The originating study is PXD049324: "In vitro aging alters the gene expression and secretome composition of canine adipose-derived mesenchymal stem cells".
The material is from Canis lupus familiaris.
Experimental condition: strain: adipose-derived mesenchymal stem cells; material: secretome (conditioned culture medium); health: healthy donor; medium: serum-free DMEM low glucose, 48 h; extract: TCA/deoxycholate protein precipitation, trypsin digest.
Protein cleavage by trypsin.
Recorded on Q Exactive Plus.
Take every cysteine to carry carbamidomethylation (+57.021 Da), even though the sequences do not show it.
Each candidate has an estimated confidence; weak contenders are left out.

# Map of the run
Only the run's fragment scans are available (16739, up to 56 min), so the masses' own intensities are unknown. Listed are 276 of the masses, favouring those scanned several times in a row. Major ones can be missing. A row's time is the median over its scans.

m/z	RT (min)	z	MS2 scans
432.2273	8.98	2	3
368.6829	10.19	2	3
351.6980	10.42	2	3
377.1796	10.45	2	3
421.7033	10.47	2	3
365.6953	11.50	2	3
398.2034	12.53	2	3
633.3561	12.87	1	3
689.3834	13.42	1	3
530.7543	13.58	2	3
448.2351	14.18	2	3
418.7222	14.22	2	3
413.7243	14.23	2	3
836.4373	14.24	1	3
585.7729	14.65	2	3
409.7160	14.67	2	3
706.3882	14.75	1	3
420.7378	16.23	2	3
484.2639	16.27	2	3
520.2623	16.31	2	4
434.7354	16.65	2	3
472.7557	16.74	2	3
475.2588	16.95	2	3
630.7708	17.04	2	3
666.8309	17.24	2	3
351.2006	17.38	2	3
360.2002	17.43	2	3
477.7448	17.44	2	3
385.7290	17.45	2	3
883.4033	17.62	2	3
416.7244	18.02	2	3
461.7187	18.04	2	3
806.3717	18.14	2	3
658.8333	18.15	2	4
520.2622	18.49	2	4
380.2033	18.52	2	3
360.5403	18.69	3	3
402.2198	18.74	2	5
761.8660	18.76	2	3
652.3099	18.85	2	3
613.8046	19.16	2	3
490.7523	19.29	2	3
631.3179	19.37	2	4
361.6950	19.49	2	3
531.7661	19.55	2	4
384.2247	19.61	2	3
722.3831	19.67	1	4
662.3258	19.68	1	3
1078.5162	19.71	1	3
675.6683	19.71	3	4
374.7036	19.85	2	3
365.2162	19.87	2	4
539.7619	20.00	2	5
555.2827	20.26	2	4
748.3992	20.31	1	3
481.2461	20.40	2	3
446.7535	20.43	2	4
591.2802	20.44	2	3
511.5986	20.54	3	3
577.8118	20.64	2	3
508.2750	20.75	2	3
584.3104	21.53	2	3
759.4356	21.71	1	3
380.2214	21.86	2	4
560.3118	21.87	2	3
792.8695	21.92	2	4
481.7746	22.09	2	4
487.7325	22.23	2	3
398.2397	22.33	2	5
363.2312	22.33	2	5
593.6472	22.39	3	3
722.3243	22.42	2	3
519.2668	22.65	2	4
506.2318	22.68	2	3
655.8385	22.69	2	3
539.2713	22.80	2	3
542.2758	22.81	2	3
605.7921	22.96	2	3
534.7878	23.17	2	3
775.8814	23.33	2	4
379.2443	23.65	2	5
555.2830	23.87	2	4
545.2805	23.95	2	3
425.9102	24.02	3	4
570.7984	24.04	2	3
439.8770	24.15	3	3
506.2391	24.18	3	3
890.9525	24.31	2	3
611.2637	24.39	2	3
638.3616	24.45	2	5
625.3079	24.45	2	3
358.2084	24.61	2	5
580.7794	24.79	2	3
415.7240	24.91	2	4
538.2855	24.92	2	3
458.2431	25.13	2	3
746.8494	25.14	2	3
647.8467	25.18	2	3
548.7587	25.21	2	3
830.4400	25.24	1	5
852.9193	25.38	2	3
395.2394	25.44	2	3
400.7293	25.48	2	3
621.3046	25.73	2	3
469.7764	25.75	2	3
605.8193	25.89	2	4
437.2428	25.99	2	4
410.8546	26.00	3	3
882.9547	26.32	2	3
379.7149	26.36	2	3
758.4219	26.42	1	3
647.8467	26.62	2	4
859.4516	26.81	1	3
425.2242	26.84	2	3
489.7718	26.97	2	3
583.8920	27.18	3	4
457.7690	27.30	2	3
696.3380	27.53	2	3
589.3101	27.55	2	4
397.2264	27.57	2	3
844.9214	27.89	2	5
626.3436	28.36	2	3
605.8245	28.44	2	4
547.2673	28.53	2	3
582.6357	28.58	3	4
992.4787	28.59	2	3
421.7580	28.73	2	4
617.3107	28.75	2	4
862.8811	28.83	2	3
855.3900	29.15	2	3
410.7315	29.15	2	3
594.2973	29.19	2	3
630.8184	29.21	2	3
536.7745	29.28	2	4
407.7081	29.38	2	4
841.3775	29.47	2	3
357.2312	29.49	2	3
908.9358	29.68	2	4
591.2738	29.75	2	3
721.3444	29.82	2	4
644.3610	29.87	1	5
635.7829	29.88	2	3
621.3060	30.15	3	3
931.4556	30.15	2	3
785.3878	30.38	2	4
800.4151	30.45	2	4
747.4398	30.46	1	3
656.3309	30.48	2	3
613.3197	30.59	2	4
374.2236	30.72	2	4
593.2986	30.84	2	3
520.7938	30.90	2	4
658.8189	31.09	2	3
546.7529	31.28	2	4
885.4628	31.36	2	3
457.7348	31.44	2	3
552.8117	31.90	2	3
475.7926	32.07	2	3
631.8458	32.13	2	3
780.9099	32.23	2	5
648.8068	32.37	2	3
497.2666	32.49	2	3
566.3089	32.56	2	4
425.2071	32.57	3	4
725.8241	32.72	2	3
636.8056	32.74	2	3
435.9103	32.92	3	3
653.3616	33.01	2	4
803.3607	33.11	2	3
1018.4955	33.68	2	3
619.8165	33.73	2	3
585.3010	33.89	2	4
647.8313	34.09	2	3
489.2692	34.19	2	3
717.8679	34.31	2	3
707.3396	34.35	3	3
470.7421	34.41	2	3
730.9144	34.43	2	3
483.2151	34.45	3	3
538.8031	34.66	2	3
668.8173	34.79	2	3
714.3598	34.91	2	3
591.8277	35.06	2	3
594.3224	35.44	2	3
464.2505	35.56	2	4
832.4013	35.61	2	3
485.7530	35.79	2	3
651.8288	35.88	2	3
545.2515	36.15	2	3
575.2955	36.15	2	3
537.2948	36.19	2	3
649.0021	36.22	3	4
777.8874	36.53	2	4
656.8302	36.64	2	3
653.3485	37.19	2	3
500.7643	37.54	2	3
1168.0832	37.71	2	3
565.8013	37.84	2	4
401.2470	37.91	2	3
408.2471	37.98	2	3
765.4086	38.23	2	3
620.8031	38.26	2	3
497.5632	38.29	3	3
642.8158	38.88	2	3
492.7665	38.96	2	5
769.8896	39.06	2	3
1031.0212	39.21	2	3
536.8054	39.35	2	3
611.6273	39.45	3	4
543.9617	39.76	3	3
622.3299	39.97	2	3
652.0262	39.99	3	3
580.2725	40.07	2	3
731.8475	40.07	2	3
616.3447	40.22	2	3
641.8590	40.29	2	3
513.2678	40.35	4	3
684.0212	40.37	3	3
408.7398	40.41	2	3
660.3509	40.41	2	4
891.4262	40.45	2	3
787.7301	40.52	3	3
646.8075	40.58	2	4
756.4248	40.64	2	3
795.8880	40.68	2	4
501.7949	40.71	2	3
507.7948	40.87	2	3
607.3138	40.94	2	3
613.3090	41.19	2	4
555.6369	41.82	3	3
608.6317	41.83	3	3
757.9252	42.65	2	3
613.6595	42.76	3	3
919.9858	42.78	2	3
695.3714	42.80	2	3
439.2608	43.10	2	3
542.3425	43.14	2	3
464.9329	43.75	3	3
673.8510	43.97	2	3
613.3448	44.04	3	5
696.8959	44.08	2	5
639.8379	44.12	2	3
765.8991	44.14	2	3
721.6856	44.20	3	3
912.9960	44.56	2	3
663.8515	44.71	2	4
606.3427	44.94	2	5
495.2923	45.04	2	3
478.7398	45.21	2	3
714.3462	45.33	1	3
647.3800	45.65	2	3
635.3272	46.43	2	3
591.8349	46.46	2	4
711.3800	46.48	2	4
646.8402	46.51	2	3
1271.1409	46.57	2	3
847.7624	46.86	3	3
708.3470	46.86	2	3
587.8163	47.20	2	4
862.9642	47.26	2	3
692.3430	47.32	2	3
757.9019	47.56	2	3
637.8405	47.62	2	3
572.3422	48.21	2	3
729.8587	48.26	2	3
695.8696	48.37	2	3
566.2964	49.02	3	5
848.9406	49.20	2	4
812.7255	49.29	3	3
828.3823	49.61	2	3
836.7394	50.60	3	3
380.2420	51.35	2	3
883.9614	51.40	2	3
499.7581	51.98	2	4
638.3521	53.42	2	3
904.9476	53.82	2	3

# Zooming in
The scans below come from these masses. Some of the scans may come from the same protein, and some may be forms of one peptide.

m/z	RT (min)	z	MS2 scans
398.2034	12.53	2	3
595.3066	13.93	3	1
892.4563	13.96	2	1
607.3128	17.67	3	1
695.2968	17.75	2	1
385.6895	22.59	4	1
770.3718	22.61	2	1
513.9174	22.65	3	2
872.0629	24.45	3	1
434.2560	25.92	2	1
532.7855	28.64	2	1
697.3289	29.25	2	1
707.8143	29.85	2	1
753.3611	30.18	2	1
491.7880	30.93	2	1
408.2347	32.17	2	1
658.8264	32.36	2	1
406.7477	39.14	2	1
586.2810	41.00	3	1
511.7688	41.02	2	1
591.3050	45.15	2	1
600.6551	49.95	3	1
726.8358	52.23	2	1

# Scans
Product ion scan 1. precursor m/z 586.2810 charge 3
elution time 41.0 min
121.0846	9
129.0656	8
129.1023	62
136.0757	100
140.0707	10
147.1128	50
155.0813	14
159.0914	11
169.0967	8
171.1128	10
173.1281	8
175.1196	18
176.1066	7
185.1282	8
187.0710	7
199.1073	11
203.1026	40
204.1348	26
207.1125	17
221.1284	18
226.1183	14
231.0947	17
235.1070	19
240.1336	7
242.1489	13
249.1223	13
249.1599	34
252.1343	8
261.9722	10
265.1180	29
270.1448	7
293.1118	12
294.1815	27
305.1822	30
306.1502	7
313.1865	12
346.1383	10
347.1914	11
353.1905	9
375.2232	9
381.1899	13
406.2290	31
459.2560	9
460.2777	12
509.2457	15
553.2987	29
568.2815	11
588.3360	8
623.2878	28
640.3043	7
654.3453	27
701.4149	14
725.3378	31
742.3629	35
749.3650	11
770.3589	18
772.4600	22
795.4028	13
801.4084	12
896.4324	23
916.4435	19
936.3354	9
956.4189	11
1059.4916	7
Proposed sequence: GSVHQNFADFTFTTGK
Probability correct: 0.99
What each peak is: y1-H2O+ = 129.1023; y1+ = 147.1128; y2+ = 204.1348; b3-H2O+ = 226.1183; y3+ = 305.1822; a4+ = 353.1905; b4+ = 381.1899; y4+ = 406.2290; b5+ = 509.2457; y5+ = 553.2987; b6+ = 623.2878; y6+ = 654.3453; a7+ = 742.3629; b7+ = 770.3589; y7+ = 801.4084; y8+ = 916.4435; b9+ = 956.4189

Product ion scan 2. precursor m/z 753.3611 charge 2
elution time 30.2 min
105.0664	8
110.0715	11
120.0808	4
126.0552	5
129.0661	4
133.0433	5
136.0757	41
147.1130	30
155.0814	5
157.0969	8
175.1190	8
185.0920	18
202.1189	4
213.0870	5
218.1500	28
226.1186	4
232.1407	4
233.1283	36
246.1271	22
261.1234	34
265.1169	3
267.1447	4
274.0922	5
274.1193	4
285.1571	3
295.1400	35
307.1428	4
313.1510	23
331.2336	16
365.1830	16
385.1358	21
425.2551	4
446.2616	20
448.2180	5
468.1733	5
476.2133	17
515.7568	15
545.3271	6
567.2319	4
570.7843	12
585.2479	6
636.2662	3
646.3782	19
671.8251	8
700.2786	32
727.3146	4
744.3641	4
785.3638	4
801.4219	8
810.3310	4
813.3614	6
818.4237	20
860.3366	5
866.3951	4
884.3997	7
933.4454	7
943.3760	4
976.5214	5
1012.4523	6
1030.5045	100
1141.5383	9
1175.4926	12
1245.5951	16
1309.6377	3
Proposed sequence: YPSQPDGDTVDLAK
Probability correct: 0.99
What each peak is: Y immonium = 136.0757; y1+ = 147.1130; internal-PS-CO = 157.0969; internal-PS = 185.0920; internal-PD = 213.0870; y2+ = 218.1500; internal-QP = 226.1186; a2+ = 233.1283; b2+ = 261.1234; internal-PSQ-H2O = 295.1400; internal-PSQ = 313.1510; y3+ = 331.2336; internal-PDGD = 385.1358; y4+ = 446.2616; a4+ = 448.2180; b4+ = 476.2133; y10++ = 515.7568; y5+ = 545.3271; y11-H2O++ = 570.7843; internal-PDGDTV = 585.2479; y6+ = 646.3782; y13++ = 671.8251; y8+ = 818.4237; b8+ = 860.3366; y9+ = 933.4454; b9-H2O+ = 943.3760; y10+ = 1030.5045; y11-NH3+ = 1141.5383; b11+ = 1175.4926; y12+ = 1245.5951

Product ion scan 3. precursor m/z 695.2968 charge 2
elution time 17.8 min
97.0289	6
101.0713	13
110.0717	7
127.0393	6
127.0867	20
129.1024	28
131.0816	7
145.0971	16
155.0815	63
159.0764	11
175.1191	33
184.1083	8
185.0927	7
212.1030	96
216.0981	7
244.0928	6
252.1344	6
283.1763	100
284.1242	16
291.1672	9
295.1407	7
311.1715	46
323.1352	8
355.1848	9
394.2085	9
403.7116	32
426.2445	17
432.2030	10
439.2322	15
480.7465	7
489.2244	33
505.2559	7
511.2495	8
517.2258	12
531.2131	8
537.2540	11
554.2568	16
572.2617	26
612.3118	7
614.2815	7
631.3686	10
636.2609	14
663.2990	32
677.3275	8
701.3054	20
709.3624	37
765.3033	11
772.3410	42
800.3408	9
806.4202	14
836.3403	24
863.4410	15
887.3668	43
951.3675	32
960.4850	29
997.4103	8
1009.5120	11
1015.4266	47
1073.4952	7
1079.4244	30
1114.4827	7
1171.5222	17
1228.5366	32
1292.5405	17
Proposed sequence: PGGVQDAEM[+15.9949]GPCR
Probability correct: 0.99
What each peak is: Q immonium = 101.0713; a2+ = 127.0867; b2+ = 155.0815; y1+ = 175.1191; a3+ = 184.1083; b3+ = 212.1030; a4+ = 283.1763; b4+ = 311.1715; y3+ = 432.2030; b5+ = 439.2322; y4+ = 489.2244; y9-H2O++ = 531.2131; b6+ = 554.2568; y5-CH4SO+ = 572.2617; y5+ = 636.2609; p-CH4SO++ = 663.2990; y6-CH4SO+ = 701.3054; y6+ = 765.3033; y7-CH4SO+ = 772.3410; y7+ = 836.3403; y8-CH4SO+ = 887.3668; y8+ = 951.3675; y9-CH4SO+ = 1015.4266; y9+ = 1079.4244; y11-CH4SO+ = 1171.5222; y12-CH4SO+ = 1228.5366; y12+ = 1292.5405

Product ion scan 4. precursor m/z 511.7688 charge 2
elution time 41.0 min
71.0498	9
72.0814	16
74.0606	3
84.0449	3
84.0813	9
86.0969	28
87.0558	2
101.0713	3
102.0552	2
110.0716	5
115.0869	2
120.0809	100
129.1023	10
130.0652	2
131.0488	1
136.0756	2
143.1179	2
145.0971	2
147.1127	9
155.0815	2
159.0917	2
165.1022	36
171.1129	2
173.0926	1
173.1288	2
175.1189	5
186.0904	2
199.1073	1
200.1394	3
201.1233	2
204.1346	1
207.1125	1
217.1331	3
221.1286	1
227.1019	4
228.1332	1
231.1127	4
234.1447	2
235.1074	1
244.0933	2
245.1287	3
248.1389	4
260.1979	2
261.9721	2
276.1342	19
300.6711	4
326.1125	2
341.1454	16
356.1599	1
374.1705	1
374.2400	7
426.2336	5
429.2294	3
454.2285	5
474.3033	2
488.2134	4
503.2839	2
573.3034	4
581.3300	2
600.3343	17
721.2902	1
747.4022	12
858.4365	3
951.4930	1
Proposed sequence: FQFPENIK
Probability correct: 0.99
What each peak is: E-H2O immonium = 84.0449; K-NH3 immonium = 84.0813; L/I immonium = 86.0969; N immonium = 87.0558; Q immonium = 101.0713; E immonium = 102.0552; F immonium = 120.0809; y1-H2O+ = 129.1023; y1+ = 147.1127; internal-PE-CO = 199.1073; internal-NI-CO = 200.1394; internal-FP-CO = 217.1331; internal-PE = 227.1019; internal-NI = 228.1332; internal-EN = 244.0933; internal-FP = 245.1287; a2+ = 248.1389; y2+ = 260.1979; b2+ = 276.1342; y5++ = 300.6711; internal-PEN = 341.1454; internal-FPE-H2O = 356.1599; internal-FPE = 374.1705; y3+ = 374.2400; y7-H2O++ = 429.2294; internal-PENI = 454.2285; internal-FPEN = 488.2134; y4+ = 503.2839; y5+ = 600.3343; y6+ = 747.4022; y7-NH3+ = 858.4365

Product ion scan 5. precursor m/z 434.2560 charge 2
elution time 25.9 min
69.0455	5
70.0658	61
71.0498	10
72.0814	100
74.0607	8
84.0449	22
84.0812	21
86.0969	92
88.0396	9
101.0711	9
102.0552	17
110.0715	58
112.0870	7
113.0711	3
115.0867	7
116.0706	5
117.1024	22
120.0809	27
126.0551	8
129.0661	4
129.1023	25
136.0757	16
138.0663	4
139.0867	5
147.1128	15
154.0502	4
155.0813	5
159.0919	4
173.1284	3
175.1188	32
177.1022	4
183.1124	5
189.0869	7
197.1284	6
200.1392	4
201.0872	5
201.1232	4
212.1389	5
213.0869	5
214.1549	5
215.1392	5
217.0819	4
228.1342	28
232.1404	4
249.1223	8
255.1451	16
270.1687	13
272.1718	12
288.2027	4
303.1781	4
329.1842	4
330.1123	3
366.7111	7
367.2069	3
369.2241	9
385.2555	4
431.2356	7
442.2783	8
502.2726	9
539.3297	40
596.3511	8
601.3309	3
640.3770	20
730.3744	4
Proposed sequence: VQTPGLPR
Probability correct: 0.99
What each peak is: P immonium = 70.0658; V immonium = 72.0814; T immonium = 74.0607; Q-NH3 immonium = 84.0449; L/I immonium = 86.0969; Q immonium = 101.0711; R-NH3 immonium = 112.0870; internal-PG = 155.0813; y1+ = 175.1188; a2+ = 200.1392; b2+ = 228.1342; y2-NH3+ = 255.1451; y5++ = 270.1687; y2+ = 272.1718; b3+ = 329.1842; y3+ = 385.2555; y4+ = 442.2783; y5+ = 539.3297; y6+ = 640.3770

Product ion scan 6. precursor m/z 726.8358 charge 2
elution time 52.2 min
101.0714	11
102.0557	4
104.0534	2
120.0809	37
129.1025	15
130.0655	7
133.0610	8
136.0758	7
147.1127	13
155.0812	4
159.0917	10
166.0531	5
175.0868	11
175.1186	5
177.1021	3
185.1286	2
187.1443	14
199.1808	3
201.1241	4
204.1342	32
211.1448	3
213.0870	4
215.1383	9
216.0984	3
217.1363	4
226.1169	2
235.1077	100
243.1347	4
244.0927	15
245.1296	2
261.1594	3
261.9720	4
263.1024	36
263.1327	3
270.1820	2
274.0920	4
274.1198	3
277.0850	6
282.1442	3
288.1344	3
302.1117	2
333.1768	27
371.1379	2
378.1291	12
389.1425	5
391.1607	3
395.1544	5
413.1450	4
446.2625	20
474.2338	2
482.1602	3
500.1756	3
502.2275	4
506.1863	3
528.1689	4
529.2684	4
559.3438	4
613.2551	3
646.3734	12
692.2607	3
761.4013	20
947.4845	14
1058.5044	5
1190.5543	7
Proposed sequence: DFDQWDSLIEGK
Probability correct: 0.99
What each peak is: Q immonium = 101.0714; E immonium = 102.0557; F immonium = 120.0809; y1-H2O+ = 129.1025; y1+ = 147.1127; W immonium = 159.0917; internal-SL = 201.1241; y2+ = 204.1342; internal-IE-CO = 215.1383; internal-DQ-CO = 216.0984; a2+ = 235.1077; internal-IE = 243.1347; internal-DQ = 244.0927; b2+ = 263.1024; internal-WD-CO = 274.1198; internal-WD = 302.1117; y3+ = 333.1768; b3+ = 378.1291; internal-WDS = 389.1425; internal-FDQ = 391.1607; y4+ = 446.2625; internal-WDSL = 502.2275; b4+ = 506.1863; y9-H2O++ = 529.2684; y5+ = 559.3438; y6+ = 646.3734; b5+ = 692.2607; y7+ = 761.4013; y8+ = 947.4845; y9-NH3+ = 1058.5044; y10+ = 1190.5543

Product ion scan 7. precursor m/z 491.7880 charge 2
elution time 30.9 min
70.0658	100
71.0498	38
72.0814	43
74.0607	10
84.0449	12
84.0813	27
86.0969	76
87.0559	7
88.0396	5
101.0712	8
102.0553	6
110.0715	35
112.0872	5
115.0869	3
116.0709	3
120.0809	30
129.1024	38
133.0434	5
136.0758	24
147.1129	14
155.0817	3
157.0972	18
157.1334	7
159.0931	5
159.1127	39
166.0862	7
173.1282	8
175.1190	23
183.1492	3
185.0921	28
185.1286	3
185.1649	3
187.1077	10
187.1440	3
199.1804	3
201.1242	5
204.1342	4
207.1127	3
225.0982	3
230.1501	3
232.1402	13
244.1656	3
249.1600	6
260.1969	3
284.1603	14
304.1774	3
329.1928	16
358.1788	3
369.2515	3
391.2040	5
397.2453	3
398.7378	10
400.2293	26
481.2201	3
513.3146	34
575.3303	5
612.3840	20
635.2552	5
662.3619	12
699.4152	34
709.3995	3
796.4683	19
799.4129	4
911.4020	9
Proposed sequence: SVPSVLAPGR
Probability correct: 0.99
What each peak is: P immonium = 70.0658; V immonium = 72.0814; L/I immonium = 86.0969; R-NH3 immonium = 112.0872; internal-PG = 155.0817; internal-PS-CO = 157.0972; internal-LA-CO = 157.1334; a2+ = 159.1127; y1+ = 175.1190; internal-PS = 185.0921; internal-LA = 185.1286; b2+ = 187.1077; y2+ = 232.1402; b3+ = 284.1603; y3+ = 329.1928; internal-PSVL = 397.2453; y8++ = 398.7378; y4+ = 400.2293; y5+ = 513.3146; y6+ = 612.3840; y7+ = 699.4152; y8+ = 796.4683

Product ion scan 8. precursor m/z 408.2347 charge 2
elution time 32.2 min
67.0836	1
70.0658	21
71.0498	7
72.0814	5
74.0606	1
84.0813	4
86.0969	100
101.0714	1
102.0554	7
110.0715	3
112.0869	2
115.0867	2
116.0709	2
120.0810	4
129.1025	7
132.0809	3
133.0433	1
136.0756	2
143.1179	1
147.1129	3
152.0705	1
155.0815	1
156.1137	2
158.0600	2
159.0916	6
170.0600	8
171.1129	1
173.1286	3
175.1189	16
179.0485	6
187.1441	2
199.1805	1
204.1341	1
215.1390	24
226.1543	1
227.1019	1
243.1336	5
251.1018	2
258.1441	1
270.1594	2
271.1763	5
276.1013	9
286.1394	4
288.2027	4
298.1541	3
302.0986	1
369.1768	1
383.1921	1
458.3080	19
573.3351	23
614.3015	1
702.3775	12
Proposed sequence: LEDAVLR
Probability correct: 0.75
Runners-up: another sequence or form (prob. 0.25)
What each peak is: V immonium = 72.0814; L/I immonium = 86.0969; E immonium = 102.0554; R-NH3 immonium = 112.0869; internal-AV-CO = 143.1179; internal-AV = 171.1129; y1+ = 175.1189; a2+ = 215.1390; b2+ = 243.1336; y2-NH3+ = 271.1763; internal-DAV = 286.1394; y2+ = 288.2027; y4+ = 458.3080; y5+ = 573.3351; y6+ = 702.3775

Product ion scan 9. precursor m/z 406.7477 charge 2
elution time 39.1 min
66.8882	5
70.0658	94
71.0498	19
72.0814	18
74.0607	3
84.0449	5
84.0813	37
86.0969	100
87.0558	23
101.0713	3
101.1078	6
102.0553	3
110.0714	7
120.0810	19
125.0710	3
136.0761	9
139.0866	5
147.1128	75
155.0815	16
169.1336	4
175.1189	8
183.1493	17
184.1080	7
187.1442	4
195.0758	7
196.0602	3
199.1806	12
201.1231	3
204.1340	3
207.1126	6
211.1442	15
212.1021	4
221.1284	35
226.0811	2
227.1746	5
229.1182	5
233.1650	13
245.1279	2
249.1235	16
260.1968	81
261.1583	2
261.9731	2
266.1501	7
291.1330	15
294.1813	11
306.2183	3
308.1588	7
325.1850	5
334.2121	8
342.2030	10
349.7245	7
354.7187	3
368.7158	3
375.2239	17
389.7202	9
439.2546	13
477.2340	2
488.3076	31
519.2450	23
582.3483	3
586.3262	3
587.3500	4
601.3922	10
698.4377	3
Proposed sequence: NPLLDLK
Probability correct: 0.90
What each peak is: P immonium = 70.0658; K-NH3 immonium = 84.0813; L/I immonium = 86.0969; a1+ = 87.0558; K immonium = 101.1078; y1+ = 147.1128; internal-PL-CO = 183.1493; a2+ = 184.1080; b2-NH3+ = 195.0758; internal-LL-CO = 199.1806; internal-LD-CO = 201.1231; internal-PL = 211.1442; b2+ = 212.1021; internal-LL = 227.1746; internal-LD = 229.1182; y2+ = 260.1968; b3-NH3+ = 308.1588; b3+ = 325.1850; internal-LLD = 342.2030; y6++ = 349.7245; y3+ = 375.2239; internal-PLLD = 439.2546; y4+ = 488.3076; y5+ = 601.3922; y6+ = 698.4377

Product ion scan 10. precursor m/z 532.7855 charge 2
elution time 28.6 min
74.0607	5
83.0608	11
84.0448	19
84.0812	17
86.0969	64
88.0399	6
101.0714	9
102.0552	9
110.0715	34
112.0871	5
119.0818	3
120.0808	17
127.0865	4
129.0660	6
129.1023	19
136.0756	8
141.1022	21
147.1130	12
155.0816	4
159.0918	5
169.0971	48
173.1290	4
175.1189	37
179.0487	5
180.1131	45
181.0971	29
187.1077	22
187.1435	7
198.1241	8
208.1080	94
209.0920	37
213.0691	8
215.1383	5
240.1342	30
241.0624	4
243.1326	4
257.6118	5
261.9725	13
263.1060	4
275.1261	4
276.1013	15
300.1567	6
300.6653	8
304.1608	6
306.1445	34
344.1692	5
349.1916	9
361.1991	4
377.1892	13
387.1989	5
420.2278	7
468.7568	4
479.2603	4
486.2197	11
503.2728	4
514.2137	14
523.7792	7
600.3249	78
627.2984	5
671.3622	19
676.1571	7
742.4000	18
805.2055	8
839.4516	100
Proposed sequence: QPPAAPAAWR
Probability correct: 0.99
What each peak is: Q-NH3 immonium = 84.0448; a1+ = 101.0714; R-NH3 immonium = 112.0871; internal-PA-CO = 141.1022; W immonium = 159.0918; internal-PA = 169.0971; y1+ = 175.1189; a2+ = 198.1241; b2-H2O+ = 208.1080; b2-NH3+ = 209.0920; internal-PAA = 240.1342; y5++ = 300.6653; b3-NH3+ = 306.1445; y2-NH3+ = 344.1692; y2+ = 361.1991; y8++ = 420.2278; y9++ = 468.7568; internal-PAAPAA = 479.2603; y4+ = 503.2728; p-H2O++ = 523.7792; y5+ = 600.3249; y6+ = 671.3622; y7+ = 742.4000; y8+ = 839.4516

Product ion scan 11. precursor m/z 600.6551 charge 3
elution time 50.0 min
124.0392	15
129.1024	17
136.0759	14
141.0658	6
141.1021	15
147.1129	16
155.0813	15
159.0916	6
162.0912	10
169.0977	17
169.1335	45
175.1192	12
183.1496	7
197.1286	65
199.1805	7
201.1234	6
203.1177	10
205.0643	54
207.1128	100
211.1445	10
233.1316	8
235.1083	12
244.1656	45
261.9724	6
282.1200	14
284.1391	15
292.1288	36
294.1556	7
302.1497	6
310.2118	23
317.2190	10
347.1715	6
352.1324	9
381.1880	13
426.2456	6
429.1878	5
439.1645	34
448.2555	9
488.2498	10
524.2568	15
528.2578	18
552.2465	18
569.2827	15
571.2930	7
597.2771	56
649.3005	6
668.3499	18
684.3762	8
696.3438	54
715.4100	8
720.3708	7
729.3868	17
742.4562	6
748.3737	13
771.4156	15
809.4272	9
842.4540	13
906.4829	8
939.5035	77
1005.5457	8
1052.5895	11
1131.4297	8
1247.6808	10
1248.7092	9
Proposed sequence: SFGM[+15.9949]IPVLPAFSGHVPK
Probability correct: 0.99
What each peak is: y1-H2O+ = 129.1024; y1+ = 147.1129; a2+ = 207.1128; b2+ = 235.1083; y2+ = 244.1656; internal-SGH = 282.1200; b3+ = 292.1288; internal-GHV = 294.1556; internal-IPV = 310.2118; internal-FGM[+15.9949] = 352.1324; internal-SGHV = 381.1880; internal-FSGH = 429.1878; b4+ = 439.1645; b5-CH4SO+ = 488.2498; a5+ = 524.2568; b5+ = 552.2465; internal-PAFSGH = 597.2771; b6+ = 649.3005; b7-CH4SO+ = 684.3762; a7+ = 720.3708; b7+ = 748.3737; y7+ = 771.4156; y8+ = 842.4540; y9+ = 939.5035; y10+ = 1052.5895; y12+ = 1248.7092

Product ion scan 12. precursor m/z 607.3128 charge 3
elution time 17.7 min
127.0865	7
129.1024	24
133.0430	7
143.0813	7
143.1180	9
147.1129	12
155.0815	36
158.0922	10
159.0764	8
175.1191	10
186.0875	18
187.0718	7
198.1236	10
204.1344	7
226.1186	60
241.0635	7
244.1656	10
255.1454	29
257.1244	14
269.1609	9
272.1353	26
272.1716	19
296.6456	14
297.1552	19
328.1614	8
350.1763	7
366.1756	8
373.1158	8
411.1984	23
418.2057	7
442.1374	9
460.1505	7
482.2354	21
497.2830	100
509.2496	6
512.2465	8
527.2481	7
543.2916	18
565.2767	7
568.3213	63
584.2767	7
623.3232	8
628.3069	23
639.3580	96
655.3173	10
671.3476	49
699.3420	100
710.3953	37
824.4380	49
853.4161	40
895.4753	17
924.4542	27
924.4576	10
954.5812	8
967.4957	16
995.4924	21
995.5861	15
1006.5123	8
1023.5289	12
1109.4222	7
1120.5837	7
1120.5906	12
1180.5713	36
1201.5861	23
Proposed sequence: RDPGTTAPGAANAAAPQPR with an M+1 precursor
Probability correct: 0.99
What each peak is: internal-PG-CO = 127.0865; internal-AA = 143.0813; internal-PG = 155.0815; y1-NH3+ = 158.0922; internal-GT = 159.0764; y1+ = 175.1191; internal-AN = 186.0875; internal-PQ-CO = 198.1236; internal-PQ = 226.1186; y2-NH3+ = 255.1454; internal-AAN = 257.1244; b2+ = 272.1353; y2+ = 272.1716; internal-APQ = 297.1552; internal-AANA = 328.1614; b7++ = 350.1763; internal-PGAAN = 411.1984; b9-H2O++ = 418.2057; internal-PGAANA = 482.2354; y4+ = 497.2830; b5-H2O+ = 509.2496; y5+ = 568.3213; b6+ = 628.3069; y6+ = 639.3580; a7+ = 671.3476; b7+ = 699.3420; y7+ = 710.3953; y8+ = 824.4380; b9+ = 853.4161; y9+ = 895.4753; b10+ = 924.4542; a11+ = 967.4957; b11+ = 995.4924; y11-NH3+ = 1006.5123; y11+ = 1023.5289; y12+ = 1120.5837; b13+ = 1180.5713

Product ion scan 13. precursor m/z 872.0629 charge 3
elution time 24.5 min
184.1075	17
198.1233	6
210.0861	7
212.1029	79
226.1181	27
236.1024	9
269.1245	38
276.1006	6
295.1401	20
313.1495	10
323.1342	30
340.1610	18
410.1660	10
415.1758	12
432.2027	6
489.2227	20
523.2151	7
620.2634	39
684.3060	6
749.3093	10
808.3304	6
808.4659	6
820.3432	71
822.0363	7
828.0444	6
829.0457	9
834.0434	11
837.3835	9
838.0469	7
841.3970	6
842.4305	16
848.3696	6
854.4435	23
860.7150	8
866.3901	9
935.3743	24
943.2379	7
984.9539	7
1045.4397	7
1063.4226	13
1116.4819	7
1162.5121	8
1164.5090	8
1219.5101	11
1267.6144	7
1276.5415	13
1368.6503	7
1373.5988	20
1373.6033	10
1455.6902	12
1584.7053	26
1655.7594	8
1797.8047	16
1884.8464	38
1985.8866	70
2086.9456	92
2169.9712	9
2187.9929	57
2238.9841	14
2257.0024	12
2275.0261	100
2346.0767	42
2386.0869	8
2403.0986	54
Proposed sequence: NPGASTTTSGRPNPGGVQDAEMGPCR
Probability correct: 0.99
What each peak is: a2+ = 184.1075; b2+ = 212.1029; internal-PGA = 226.1181; b3+ = 269.1245; internal-PGAS = 313.1495; b4-NH3+ = 323.1342; b4+ = 340.1610; b5-NH3+ = 410.1660; y3-NH3+ = 415.1758; y3+ = 432.2027; y4+ = 489.2227; y9-H2O++ = 523.2151; y5+ = 620.2634; y6+ = 749.3093; y7+ = 820.3432; y25+++ = 834.0434; p-NH3+++ = 866.3901; y8+ = 935.3743; y9+ = 1063.4226; y10+ = 1162.5121; y23-H2O++ = 1164.5090; y11+ = 1219.5101; y12+ = 1276.5415; y13+ = 1373.5988; y15+ = 1584.7053; y17+ = 1797.8047; y18+ = 1884.8464; y19+ = 1985.8866; y20+ = 2086.9456; y21-H2O+ = 2169.9712; y21+ = 2187.9929; y22-H2O+ = 2257.0024; y22+ = 2275.0261; y23+ = 2346.0767; y24-NH3+ = 2386.0869; y24+ = 2403.0986

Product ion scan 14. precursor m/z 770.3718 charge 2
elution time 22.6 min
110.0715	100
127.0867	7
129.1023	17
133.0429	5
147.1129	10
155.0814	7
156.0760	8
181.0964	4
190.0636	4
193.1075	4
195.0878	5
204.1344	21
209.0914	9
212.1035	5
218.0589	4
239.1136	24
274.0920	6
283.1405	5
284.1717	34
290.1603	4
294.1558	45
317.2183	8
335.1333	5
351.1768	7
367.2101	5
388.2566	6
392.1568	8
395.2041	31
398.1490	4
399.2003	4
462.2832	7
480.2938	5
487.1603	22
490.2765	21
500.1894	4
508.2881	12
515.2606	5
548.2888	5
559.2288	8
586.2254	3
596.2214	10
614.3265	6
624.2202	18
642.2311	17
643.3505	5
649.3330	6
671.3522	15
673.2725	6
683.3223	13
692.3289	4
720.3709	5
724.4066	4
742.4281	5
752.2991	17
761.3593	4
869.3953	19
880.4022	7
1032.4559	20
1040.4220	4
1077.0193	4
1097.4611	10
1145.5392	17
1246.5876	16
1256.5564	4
Proposed sequence: GVHTLYVPNCDHK
Probability correct: 0.98
What each peak is: H immonium = 110.0715; a2+ = 129.1023; C(cam) immonium = 133.0429; y1+ = 147.1129; internal-PN = 212.1035; internal-HT = 239.1136; y2+ = 284.1717; b3+ = 294.1558; a4+ = 367.2101; b4+ = 395.2041; y3+ = 399.2003; a5+ = 480.2938; internal-PNCD = 487.1603; b5-H2O+ = 490.2765; b5+ = 508.2881; internal-HTLY = 515.2606; y4+ = 559.2288; internal-PNCDH = 624.2202; b6+ = 671.3522; y5+ = 673.2725; y11-H2O++ = 683.3223; y11++ = 692.3289; y7+ = 869.3953; y8+ = 1032.4559; y9+ = 1145.5392; y10+ = 1246.5876
Apparently also in the isolation window: EPGCGCCATCALGK/2 at m/z 770.80, with y2+ = 204.1344; y3+ = 317.2183; y4+ = 388.2566; y5+ = 548.2888; y6+ = 649.3330; y7+ = 720.3709; y8+ = 880.4022; y10+ = 1097.4611

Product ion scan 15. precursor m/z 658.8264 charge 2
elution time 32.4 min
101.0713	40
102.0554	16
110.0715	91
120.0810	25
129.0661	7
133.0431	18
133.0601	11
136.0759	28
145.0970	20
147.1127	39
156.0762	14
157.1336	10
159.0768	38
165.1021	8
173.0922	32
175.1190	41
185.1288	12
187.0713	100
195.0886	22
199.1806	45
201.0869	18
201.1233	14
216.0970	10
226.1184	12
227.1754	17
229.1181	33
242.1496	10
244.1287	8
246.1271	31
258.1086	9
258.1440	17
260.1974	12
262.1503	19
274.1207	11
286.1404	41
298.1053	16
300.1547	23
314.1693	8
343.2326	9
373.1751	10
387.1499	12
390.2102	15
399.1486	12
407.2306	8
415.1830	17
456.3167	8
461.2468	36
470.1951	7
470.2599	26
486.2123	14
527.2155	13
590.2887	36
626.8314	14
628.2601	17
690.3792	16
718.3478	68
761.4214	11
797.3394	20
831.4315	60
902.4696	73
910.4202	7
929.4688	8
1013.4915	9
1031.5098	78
Proposed sequence: DAVEALQEAQSR
Probability correct: 0.99
What each peak is: Q immonium = 101.0713; E immonium = 102.0554; internal-AL-CO = 157.1336; a2+ = 159.0768; internal-EA-CO = 173.0922; y1+ = 175.1190; internal-AL = 185.1288; b2+ = 187.0713; internal-EA = 201.0869; internal-VE-CO = 201.1233; internal-QS = 216.0970; internal-VE = 229.1181; internal-LQ = 242.1496; internal-QE = 258.1086; a3+ = 258.1440; y2+ = 262.1503; b3+ = 286.1404; internal-AVE = 300.1547; internal-EAL = 314.1693; y3+ = 390.2102; b4+ = 415.1830; y4+ = 461.2468; y5+ = 590.2887; y6+ = 718.3478; y7+ = 831.4315; y8+ = 902.4696; b9-NH3+ = 910.4202; y9-H2O+ = 1013.4915; y9+ = 1031.5098

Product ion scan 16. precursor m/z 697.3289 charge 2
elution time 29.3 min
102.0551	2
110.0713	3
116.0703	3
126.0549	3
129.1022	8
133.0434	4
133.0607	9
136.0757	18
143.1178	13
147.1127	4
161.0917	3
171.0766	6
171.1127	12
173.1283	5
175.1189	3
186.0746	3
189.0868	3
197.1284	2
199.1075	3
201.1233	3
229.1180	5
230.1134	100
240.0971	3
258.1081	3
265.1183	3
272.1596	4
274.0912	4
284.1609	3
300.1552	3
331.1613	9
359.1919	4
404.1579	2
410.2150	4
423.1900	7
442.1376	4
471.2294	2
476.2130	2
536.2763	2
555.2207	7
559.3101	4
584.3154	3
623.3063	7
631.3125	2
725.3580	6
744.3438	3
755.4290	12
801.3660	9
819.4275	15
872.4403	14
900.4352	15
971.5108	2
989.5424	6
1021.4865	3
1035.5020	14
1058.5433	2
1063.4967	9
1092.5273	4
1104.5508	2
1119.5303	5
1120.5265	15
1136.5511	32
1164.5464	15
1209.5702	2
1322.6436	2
Proposed sequence: REGQLCGVYTPN
Probability correct: 0.99
What each peak is: E immonium = 102.0551; C(cam) immonium = 133.0434; y1+ = 133.0607; Y immonium = 136.0757; internal-TP-CO = 171.1127; internal-TP = 199.1075; y2+ = 230.1134; internal-YT = 265.1183; y3+ = 331.1613; b4+ = 471.2294; y4-H2O+ = 476.2130; b5+ = 584.3154; b6+ = 744.3438; b7+ = 801.3660; a8+ = 872.4403; b8+ = 900.4352; a9+ = 1035.5020; b9+ = 1063.4967; a10+ = 1136.5511; b10+ = 1164.5464

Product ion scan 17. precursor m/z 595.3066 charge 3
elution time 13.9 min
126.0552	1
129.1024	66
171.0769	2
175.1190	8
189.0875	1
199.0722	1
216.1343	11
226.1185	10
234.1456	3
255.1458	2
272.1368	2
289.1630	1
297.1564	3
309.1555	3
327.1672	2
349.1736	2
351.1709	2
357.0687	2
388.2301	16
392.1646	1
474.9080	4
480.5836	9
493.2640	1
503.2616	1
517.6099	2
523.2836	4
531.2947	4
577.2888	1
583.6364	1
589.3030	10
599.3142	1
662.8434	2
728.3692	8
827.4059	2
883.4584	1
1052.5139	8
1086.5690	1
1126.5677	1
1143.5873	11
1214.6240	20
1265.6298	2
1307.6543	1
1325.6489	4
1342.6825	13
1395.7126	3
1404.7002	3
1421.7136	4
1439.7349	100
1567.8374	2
Proposed sequence: ESKPQAGTTRPQDVNR
Probability correct: 0.99
What each peak is: y1+ = 175.1190; a2+ = 189.0875; b2-H2O+ = 199.0722; internal-SK = 216.1343; internal-PQ = 226.1185; y2-NH3+ = 272.1368; y2+ = 289.1630; internal-PQA = 297.1564; b3-H2O+ = 327.1672; y3+ = 388.2301; y13+++ = 480.5836; y8++ = 493.2640; y4+ = 503.2616; y14+++ = 523.2836; p-H2O+++ = 589.3030; y12-H2O++ = 662.8434; y6+ = 728.3692; y9+ = 1086.5690; y10-NH3+ = 1126.5677; y10+ = 1143.5873; y11+ = 1214.6240; y12-NH3+ = 1325.6489; y12+ = 1342.6825; y13-H2O+ = 1421.7136; y13+ = 1439.7349; y14+ = 1567.8374

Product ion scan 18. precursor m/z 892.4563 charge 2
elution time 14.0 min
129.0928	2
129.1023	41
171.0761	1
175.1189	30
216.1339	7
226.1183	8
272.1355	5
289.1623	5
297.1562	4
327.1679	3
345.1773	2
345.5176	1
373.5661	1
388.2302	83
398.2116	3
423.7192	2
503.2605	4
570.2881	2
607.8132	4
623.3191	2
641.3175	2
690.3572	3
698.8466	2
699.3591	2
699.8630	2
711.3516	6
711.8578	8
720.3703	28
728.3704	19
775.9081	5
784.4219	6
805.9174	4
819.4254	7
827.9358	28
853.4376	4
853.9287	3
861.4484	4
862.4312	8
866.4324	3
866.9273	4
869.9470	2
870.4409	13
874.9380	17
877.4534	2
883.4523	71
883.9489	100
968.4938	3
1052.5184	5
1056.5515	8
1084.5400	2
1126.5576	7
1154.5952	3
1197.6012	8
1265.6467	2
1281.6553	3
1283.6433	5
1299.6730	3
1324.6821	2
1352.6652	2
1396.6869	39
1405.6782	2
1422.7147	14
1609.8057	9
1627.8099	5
The same neutral mass as scan 17, at another charge and at about the same time. Shared peaks include that scan's y1+, y2+, y3+, y4+ and y6+.
Proposed sequence: ESKPQAGTTRPQDVNR
Probability correct: 0.99
What each peak is: y1+ = 175.1189; internal-SK = 216.1339; internal-PQ = 226.1183; y2-NH3+ = 272.1355; y2+ = 289.1623; internal-PQA = 297.1562; b3-H2O+ = 327.1679; b3+ = 345.1773; y3+ = 388.2302; y4+ = 503.2605; b5+ = 570.2881; y11++ = 607.8132; b6-H2O+ = 623.3191; b13++ = 698.8466; y6-NH3+ = 711.3516; y13-NH3++ = 711.8578; y13++ = 720.3703; y6+ = 728.3704; y14-NH3++ = 775.9081; y14++ = 784.4219; y15-NH3++ = 819.4254; y15++ = 827.9358; p-H2O++ = 883.4523; p-NH3++ = 883.9489; y8-NH3+ = 968.4938; b10+ = 1056.5515; y10-NH3+ = 1126.5576; y11-NH3+ = 1197.6012; b12+ = 1281.6553; y12-H2O+ = 1324.6821; b13+ = 1396.6869; y13-NH3+ = 1422.7147; b15+ = 1609.8057

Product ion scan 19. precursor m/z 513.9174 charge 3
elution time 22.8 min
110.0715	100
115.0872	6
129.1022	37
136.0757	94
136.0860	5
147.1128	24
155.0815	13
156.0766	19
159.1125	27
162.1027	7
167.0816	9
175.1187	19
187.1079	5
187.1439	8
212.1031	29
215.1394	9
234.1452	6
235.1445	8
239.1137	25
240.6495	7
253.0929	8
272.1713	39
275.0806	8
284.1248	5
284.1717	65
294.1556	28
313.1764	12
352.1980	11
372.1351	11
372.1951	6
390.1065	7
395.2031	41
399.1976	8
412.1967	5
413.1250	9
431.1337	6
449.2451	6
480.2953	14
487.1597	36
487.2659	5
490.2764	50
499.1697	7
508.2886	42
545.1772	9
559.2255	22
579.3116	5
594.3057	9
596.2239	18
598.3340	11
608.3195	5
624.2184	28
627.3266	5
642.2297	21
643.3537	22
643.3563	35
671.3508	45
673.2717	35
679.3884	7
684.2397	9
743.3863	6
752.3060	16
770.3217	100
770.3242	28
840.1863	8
The same neutral mass as scan 14, in a different charge state and at about the same time. Recurring here: scan 14's b4+, b5+, b6+, y1+, y2+, y3+, y4+ and y5+.
Proposed sequence: GVHTLYVPNCDHK
Probability correct: 0.99
What each peak is: H immonium = 110.0715; a2+ = 129.1022; Y immonium = 136.0757; y1+ = 147.1128; internal-TL-CO = 187.1439; internal-PN = 212.1031; internal-TL = 215.1394; internal-HT = 239.1137; internal-DH = 253.0929; internal-NC = 275.0806; y2+ = 284.1717; b3+ = 294.1556; internal-HTL = 352.1980; internal-PNC = 372.1351; internal-NCD = 390.1065; b4+ = 395.2031; y3+ = 399.1976; internal-CDH = 413.1250; a5+ = 480.2953; internal-PNCD = 487.1597; b5-H2O+ = 490.2764; b5+ = 508.2886; y4+ = 559.2255; internal-PNCDH = 624.2184; a6+ = 643.3563; b6+ = 671.3508; y5+ = 673.2717; y6+ = 770.3242

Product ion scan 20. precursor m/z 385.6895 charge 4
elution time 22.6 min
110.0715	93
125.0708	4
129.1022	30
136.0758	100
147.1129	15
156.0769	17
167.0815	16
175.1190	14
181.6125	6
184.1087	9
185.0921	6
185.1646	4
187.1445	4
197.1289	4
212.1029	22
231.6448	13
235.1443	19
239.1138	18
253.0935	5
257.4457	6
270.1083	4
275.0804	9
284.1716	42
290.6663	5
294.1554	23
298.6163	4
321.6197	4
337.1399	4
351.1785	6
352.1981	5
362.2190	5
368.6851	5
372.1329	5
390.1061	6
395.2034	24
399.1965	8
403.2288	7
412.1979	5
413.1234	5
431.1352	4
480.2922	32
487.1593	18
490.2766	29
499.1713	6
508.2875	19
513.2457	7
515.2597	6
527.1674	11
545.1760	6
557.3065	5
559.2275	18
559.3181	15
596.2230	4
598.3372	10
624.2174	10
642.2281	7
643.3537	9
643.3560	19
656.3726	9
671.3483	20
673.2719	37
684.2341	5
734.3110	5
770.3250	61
The same neutral mass as scan 14, in a different charge state and at about the same time. The peaks in common include that scan's b4+, b5+, b6+, y1+, y2+, y3+, y4+ and y5+.
Proposed sequence: GVHTLYVPNCDHK
Probability correct: 0.99
What each peak is: H immonium = 110.0715; a2+ = 129.1022; Y immonium = 136.0758; y1+ = 147.1129; internal-PN-CO = 184.1087; internal-VP = 197.1289; internal-PN = 212.1029; internal-HT = 239.1138; internal-DH = 253.0935; y6+++ = 257.4457; internal-NC = 275.0804; y2+ = 284.1716; b3+ = 294.1554; y5++ = 337.1399; internal-HTL = 352.1981; internal-PNC = 372.1329; internal-NCD = 390.1061; b4+ = 395.2034; y3+ = 399.1965; internal-CDH = 413.1234; a5+ = 480.2922; internal-PNCD = 487.1593; b5-H2O+ = 490.2766; b5+ = 508.2875; internal-HTLY = 515.2597; internal-NCDH = 527.1674; y4+ = 559.2275; internal-PNCDH = 624.2174; a6+ = 643.3560; b6+ = 671.3483; y5+ = 673.2719; y6+ = 770.3250
Apparently also in the isolation window: DPGVLDR/2 at m/z 386.20, with y1+ = 175.1190; b3+ = 270.1083; y3+ = 403.2288; y5+ = 559.3181; y6+ = 656.3726

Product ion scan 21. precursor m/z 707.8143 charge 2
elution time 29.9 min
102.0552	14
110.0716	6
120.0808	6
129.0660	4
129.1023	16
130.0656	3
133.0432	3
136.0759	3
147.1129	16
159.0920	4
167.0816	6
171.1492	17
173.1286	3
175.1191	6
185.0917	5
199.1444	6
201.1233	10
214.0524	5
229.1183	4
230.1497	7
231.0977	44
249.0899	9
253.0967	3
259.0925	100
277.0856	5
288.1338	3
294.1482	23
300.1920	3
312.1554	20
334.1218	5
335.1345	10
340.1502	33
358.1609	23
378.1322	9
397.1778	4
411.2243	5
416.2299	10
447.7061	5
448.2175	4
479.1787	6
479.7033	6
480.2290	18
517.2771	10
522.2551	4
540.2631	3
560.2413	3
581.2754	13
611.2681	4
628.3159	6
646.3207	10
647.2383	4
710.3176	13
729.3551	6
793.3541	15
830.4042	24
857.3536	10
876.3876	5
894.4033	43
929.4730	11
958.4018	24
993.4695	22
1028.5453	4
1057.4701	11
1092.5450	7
Proposed sequence: EEVVTM[+15.9949]ETWM[+15.9949]K
Probability correct: 0.99
What each peak is: a1+ = 102.0552; y1-H2O+ = 129.1023; y1+ = 147.1129; W immonium = 159.0920; internal-VV-CO = 171.1492; internal-VT-CO = 173.1286; internal-VV = 199.1444; internal-VT = 201.1233; internal-EV = 229.1183; y2-CH4SO+ = 230.1497; a2+ = 231.0977; internal-TM[+15.9949] = 249.0899; b2+ = 259.0925; internal-M[+15.9949]E = 277.0856; internal-TW = 288.1338; y2+ = 294.1482; internal-VVT = 300.1920; internal-WM[+15.9949] = 334.1218; b3-H2O+ = 340.1502; b3+ = 358.1609; internal-TM[+15.9949]E = 378.1322; y3-CH4SO+ = 416.2299; y7-CH4SO++ = 447.7061; internal-TM[+15.9949]ET = 479.1787; y7++ = 479.7033; y3+ = 480.2290; y4-CH4SO+ = 517.2771; b5-H2O+ = 540.2631; y4+ = 581.2754; y5-CH4SO+ = 646.3207; y5+ = 710.3176; y6-CH4SO+ = 793.3541; y6+ = 857.3536; y7-CH4SO+ = 894.4033; y7+ = 958.4018; y8-CH4SO+ = 993.4695; y8+ = 1057.4701; y9-CH4SO+ = 1092.5450

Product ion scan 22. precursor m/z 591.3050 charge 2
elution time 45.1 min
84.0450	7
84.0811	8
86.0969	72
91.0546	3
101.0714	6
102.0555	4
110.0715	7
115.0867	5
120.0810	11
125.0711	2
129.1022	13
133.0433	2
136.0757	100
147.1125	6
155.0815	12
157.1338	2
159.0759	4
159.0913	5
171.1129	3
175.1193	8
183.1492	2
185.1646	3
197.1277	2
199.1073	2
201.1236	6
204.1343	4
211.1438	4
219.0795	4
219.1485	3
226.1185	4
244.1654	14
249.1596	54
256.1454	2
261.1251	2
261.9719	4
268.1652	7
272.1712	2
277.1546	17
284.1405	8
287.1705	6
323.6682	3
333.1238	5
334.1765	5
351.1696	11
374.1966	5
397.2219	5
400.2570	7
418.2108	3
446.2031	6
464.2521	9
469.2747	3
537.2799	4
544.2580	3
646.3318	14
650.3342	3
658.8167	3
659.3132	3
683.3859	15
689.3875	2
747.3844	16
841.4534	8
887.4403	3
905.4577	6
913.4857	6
Proposed sequence: YLGTPWLM[+15.9949]GK
Probability correct: 0.99
What each peak is: K-NH3 immonium = 84.0811; L/I immonium = 86.0969; y1-H2O+ = 129.1022; Y immonium = 136.0757; y1+ = 147.1125; internal-GT = 159.0759; W immonium = 159.0913; internal-LG = 171.1129; internal-TP = 199.1073; y2+ = 204.1343; a2+ = 249.1596; internal-PW-CO = 256.1454; internal-LM[+15.9949] = 261.1251; b2+ = 277.1546; internal-PW = 284.1405; y3-CH4SO+ = 287.1705; b3+ = 334.1765; y3+ = 351.1696; y6++ = 374.1966; internal-PWL = 397.2219; y4-CH4SO+ = 400.2570; y4+ = 464.2521; internal-PWLM[+15.9949] = 544.2580; y5+ = 650.3342; y6-CH4SO+ = 683.3859; y6+ = 747.3844; y8-CH4SO+ = 841.4534; y8-H2O+ = 887.4403; y8+ = 905.4577

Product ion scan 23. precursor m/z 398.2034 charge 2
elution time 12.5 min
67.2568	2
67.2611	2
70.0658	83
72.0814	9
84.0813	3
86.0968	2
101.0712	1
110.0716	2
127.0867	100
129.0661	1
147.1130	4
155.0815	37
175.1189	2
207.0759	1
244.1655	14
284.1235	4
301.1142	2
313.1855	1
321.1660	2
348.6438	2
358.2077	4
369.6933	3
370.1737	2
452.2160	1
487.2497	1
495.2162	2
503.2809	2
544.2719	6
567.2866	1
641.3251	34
Proposed sequence: GPPGENPK
Probability correct: 0.99
What each peak is: P immonium = 70.0658; K-NH3 immonium = 84.0813; a2+ = 127.0867; y1+ = 147.1130; b2+ = 155.0815; y2+ = 244.1655; internal-PGE = 284.1235; internal-GEN = 301.1142; y6++ = 321.1660; y3+ = 358.2077; y7++ = 369.6933; y4+ = 487.2497; internal-PPGEN = 495.2162; y5+ = 544.2719; y6+ = 641.3251

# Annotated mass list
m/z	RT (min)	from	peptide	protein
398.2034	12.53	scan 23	GPPGENPK	IGFBP6
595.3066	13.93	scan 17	ESKPQAGTTRPQDVNR	IGFBP6
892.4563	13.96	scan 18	ESKPQAGTTRPQDVNR	IGFBP6
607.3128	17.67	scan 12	RDPGTTAPGAANAAAPQPR with an M+1 precursor	LOX
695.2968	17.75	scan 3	PGGVQDAEM[+15.9949]GPCR	IGFBP6
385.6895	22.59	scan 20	GVHTLYVPNCDHK	IGFBP6
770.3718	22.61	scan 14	GVHTLYVPNCDHK	IGFBP6
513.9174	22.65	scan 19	GVHTLYVPNCDHK	IGFBP6
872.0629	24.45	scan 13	NPGASTTTSGRPNPGGVQDAEMGPCR	IGFBP6
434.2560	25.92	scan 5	VQTPGLPR	FNDC1
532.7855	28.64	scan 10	QPPAAPAAWR	LOX
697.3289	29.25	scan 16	REGQLCGVYTPN	IGFBP6
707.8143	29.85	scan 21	EEVVTM[+15.9949]ETWM[+15.9949]K	Glutathione S-transferase (A0A8C0SDU5)
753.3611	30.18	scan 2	YPSQPDGDTVDLAK	NAGLU
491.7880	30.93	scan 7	SVPSVLAPGR	FNDC1
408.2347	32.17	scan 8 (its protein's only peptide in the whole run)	LEDAVLR (uncertain)	GTPBP6, if the peptide is right (rests on one peptide)
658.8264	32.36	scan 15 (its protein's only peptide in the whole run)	DAVEALQEAQSR	CLEC11A (rests on one peptide)
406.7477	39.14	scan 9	NPLLDLK	FNDC1
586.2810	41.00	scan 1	GSVHQNFADFTFTTGK	PLA2G7
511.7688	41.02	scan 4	FQFPENIK	PLA2G7
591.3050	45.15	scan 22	YLGTPWLM[+15.9949]GK	PLA2G7
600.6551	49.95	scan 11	SFGM[+15.9949]IPVLPAFSGHVPK	NAGLU
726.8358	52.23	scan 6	DFDQWDSLIEGK	PLA2G7

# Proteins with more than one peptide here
- Scans 1, 4, 6 and 22: 4 peptides of Platelet-activating factor acetylhydrolase (PLA2G7, Q28262). These scans cover residues 110-119, 323-330, 349-364 and 402-413 of its 444 residues.
- Scans 2 and 11: 2 peptides of Alpha-N-acetylglucosaminidase (NAGLU, A0A8C0LZD2). These scans cover residues 236-252 and 716-729 of its 747 residues.
- Scans 3, 13, 14, 16, 17, 18, 19, 20 and 23: 6 peptides of Insulin-like growth factor-binding protein 6 (IGFBP6, A0A8P0NSQ8). These scans cover residues 65-76, 108-131, 137-162 and 179-191 of its 303 residues.
- Scans 5, 7 and 9: 3 peptides of Fibronectin type III domain-containing protein 1 (FNDC1, A0A8C0TJB1). These scans cover residues 505-511, 573-582 and 587-594 of its 1973 residues.
- Scans 10 and 12: 2 peptides of Lysyl oxidase homolog (LOX, A0A8C0Q980). These scans cover residues 34-43 and 70-88 of its 409 residues.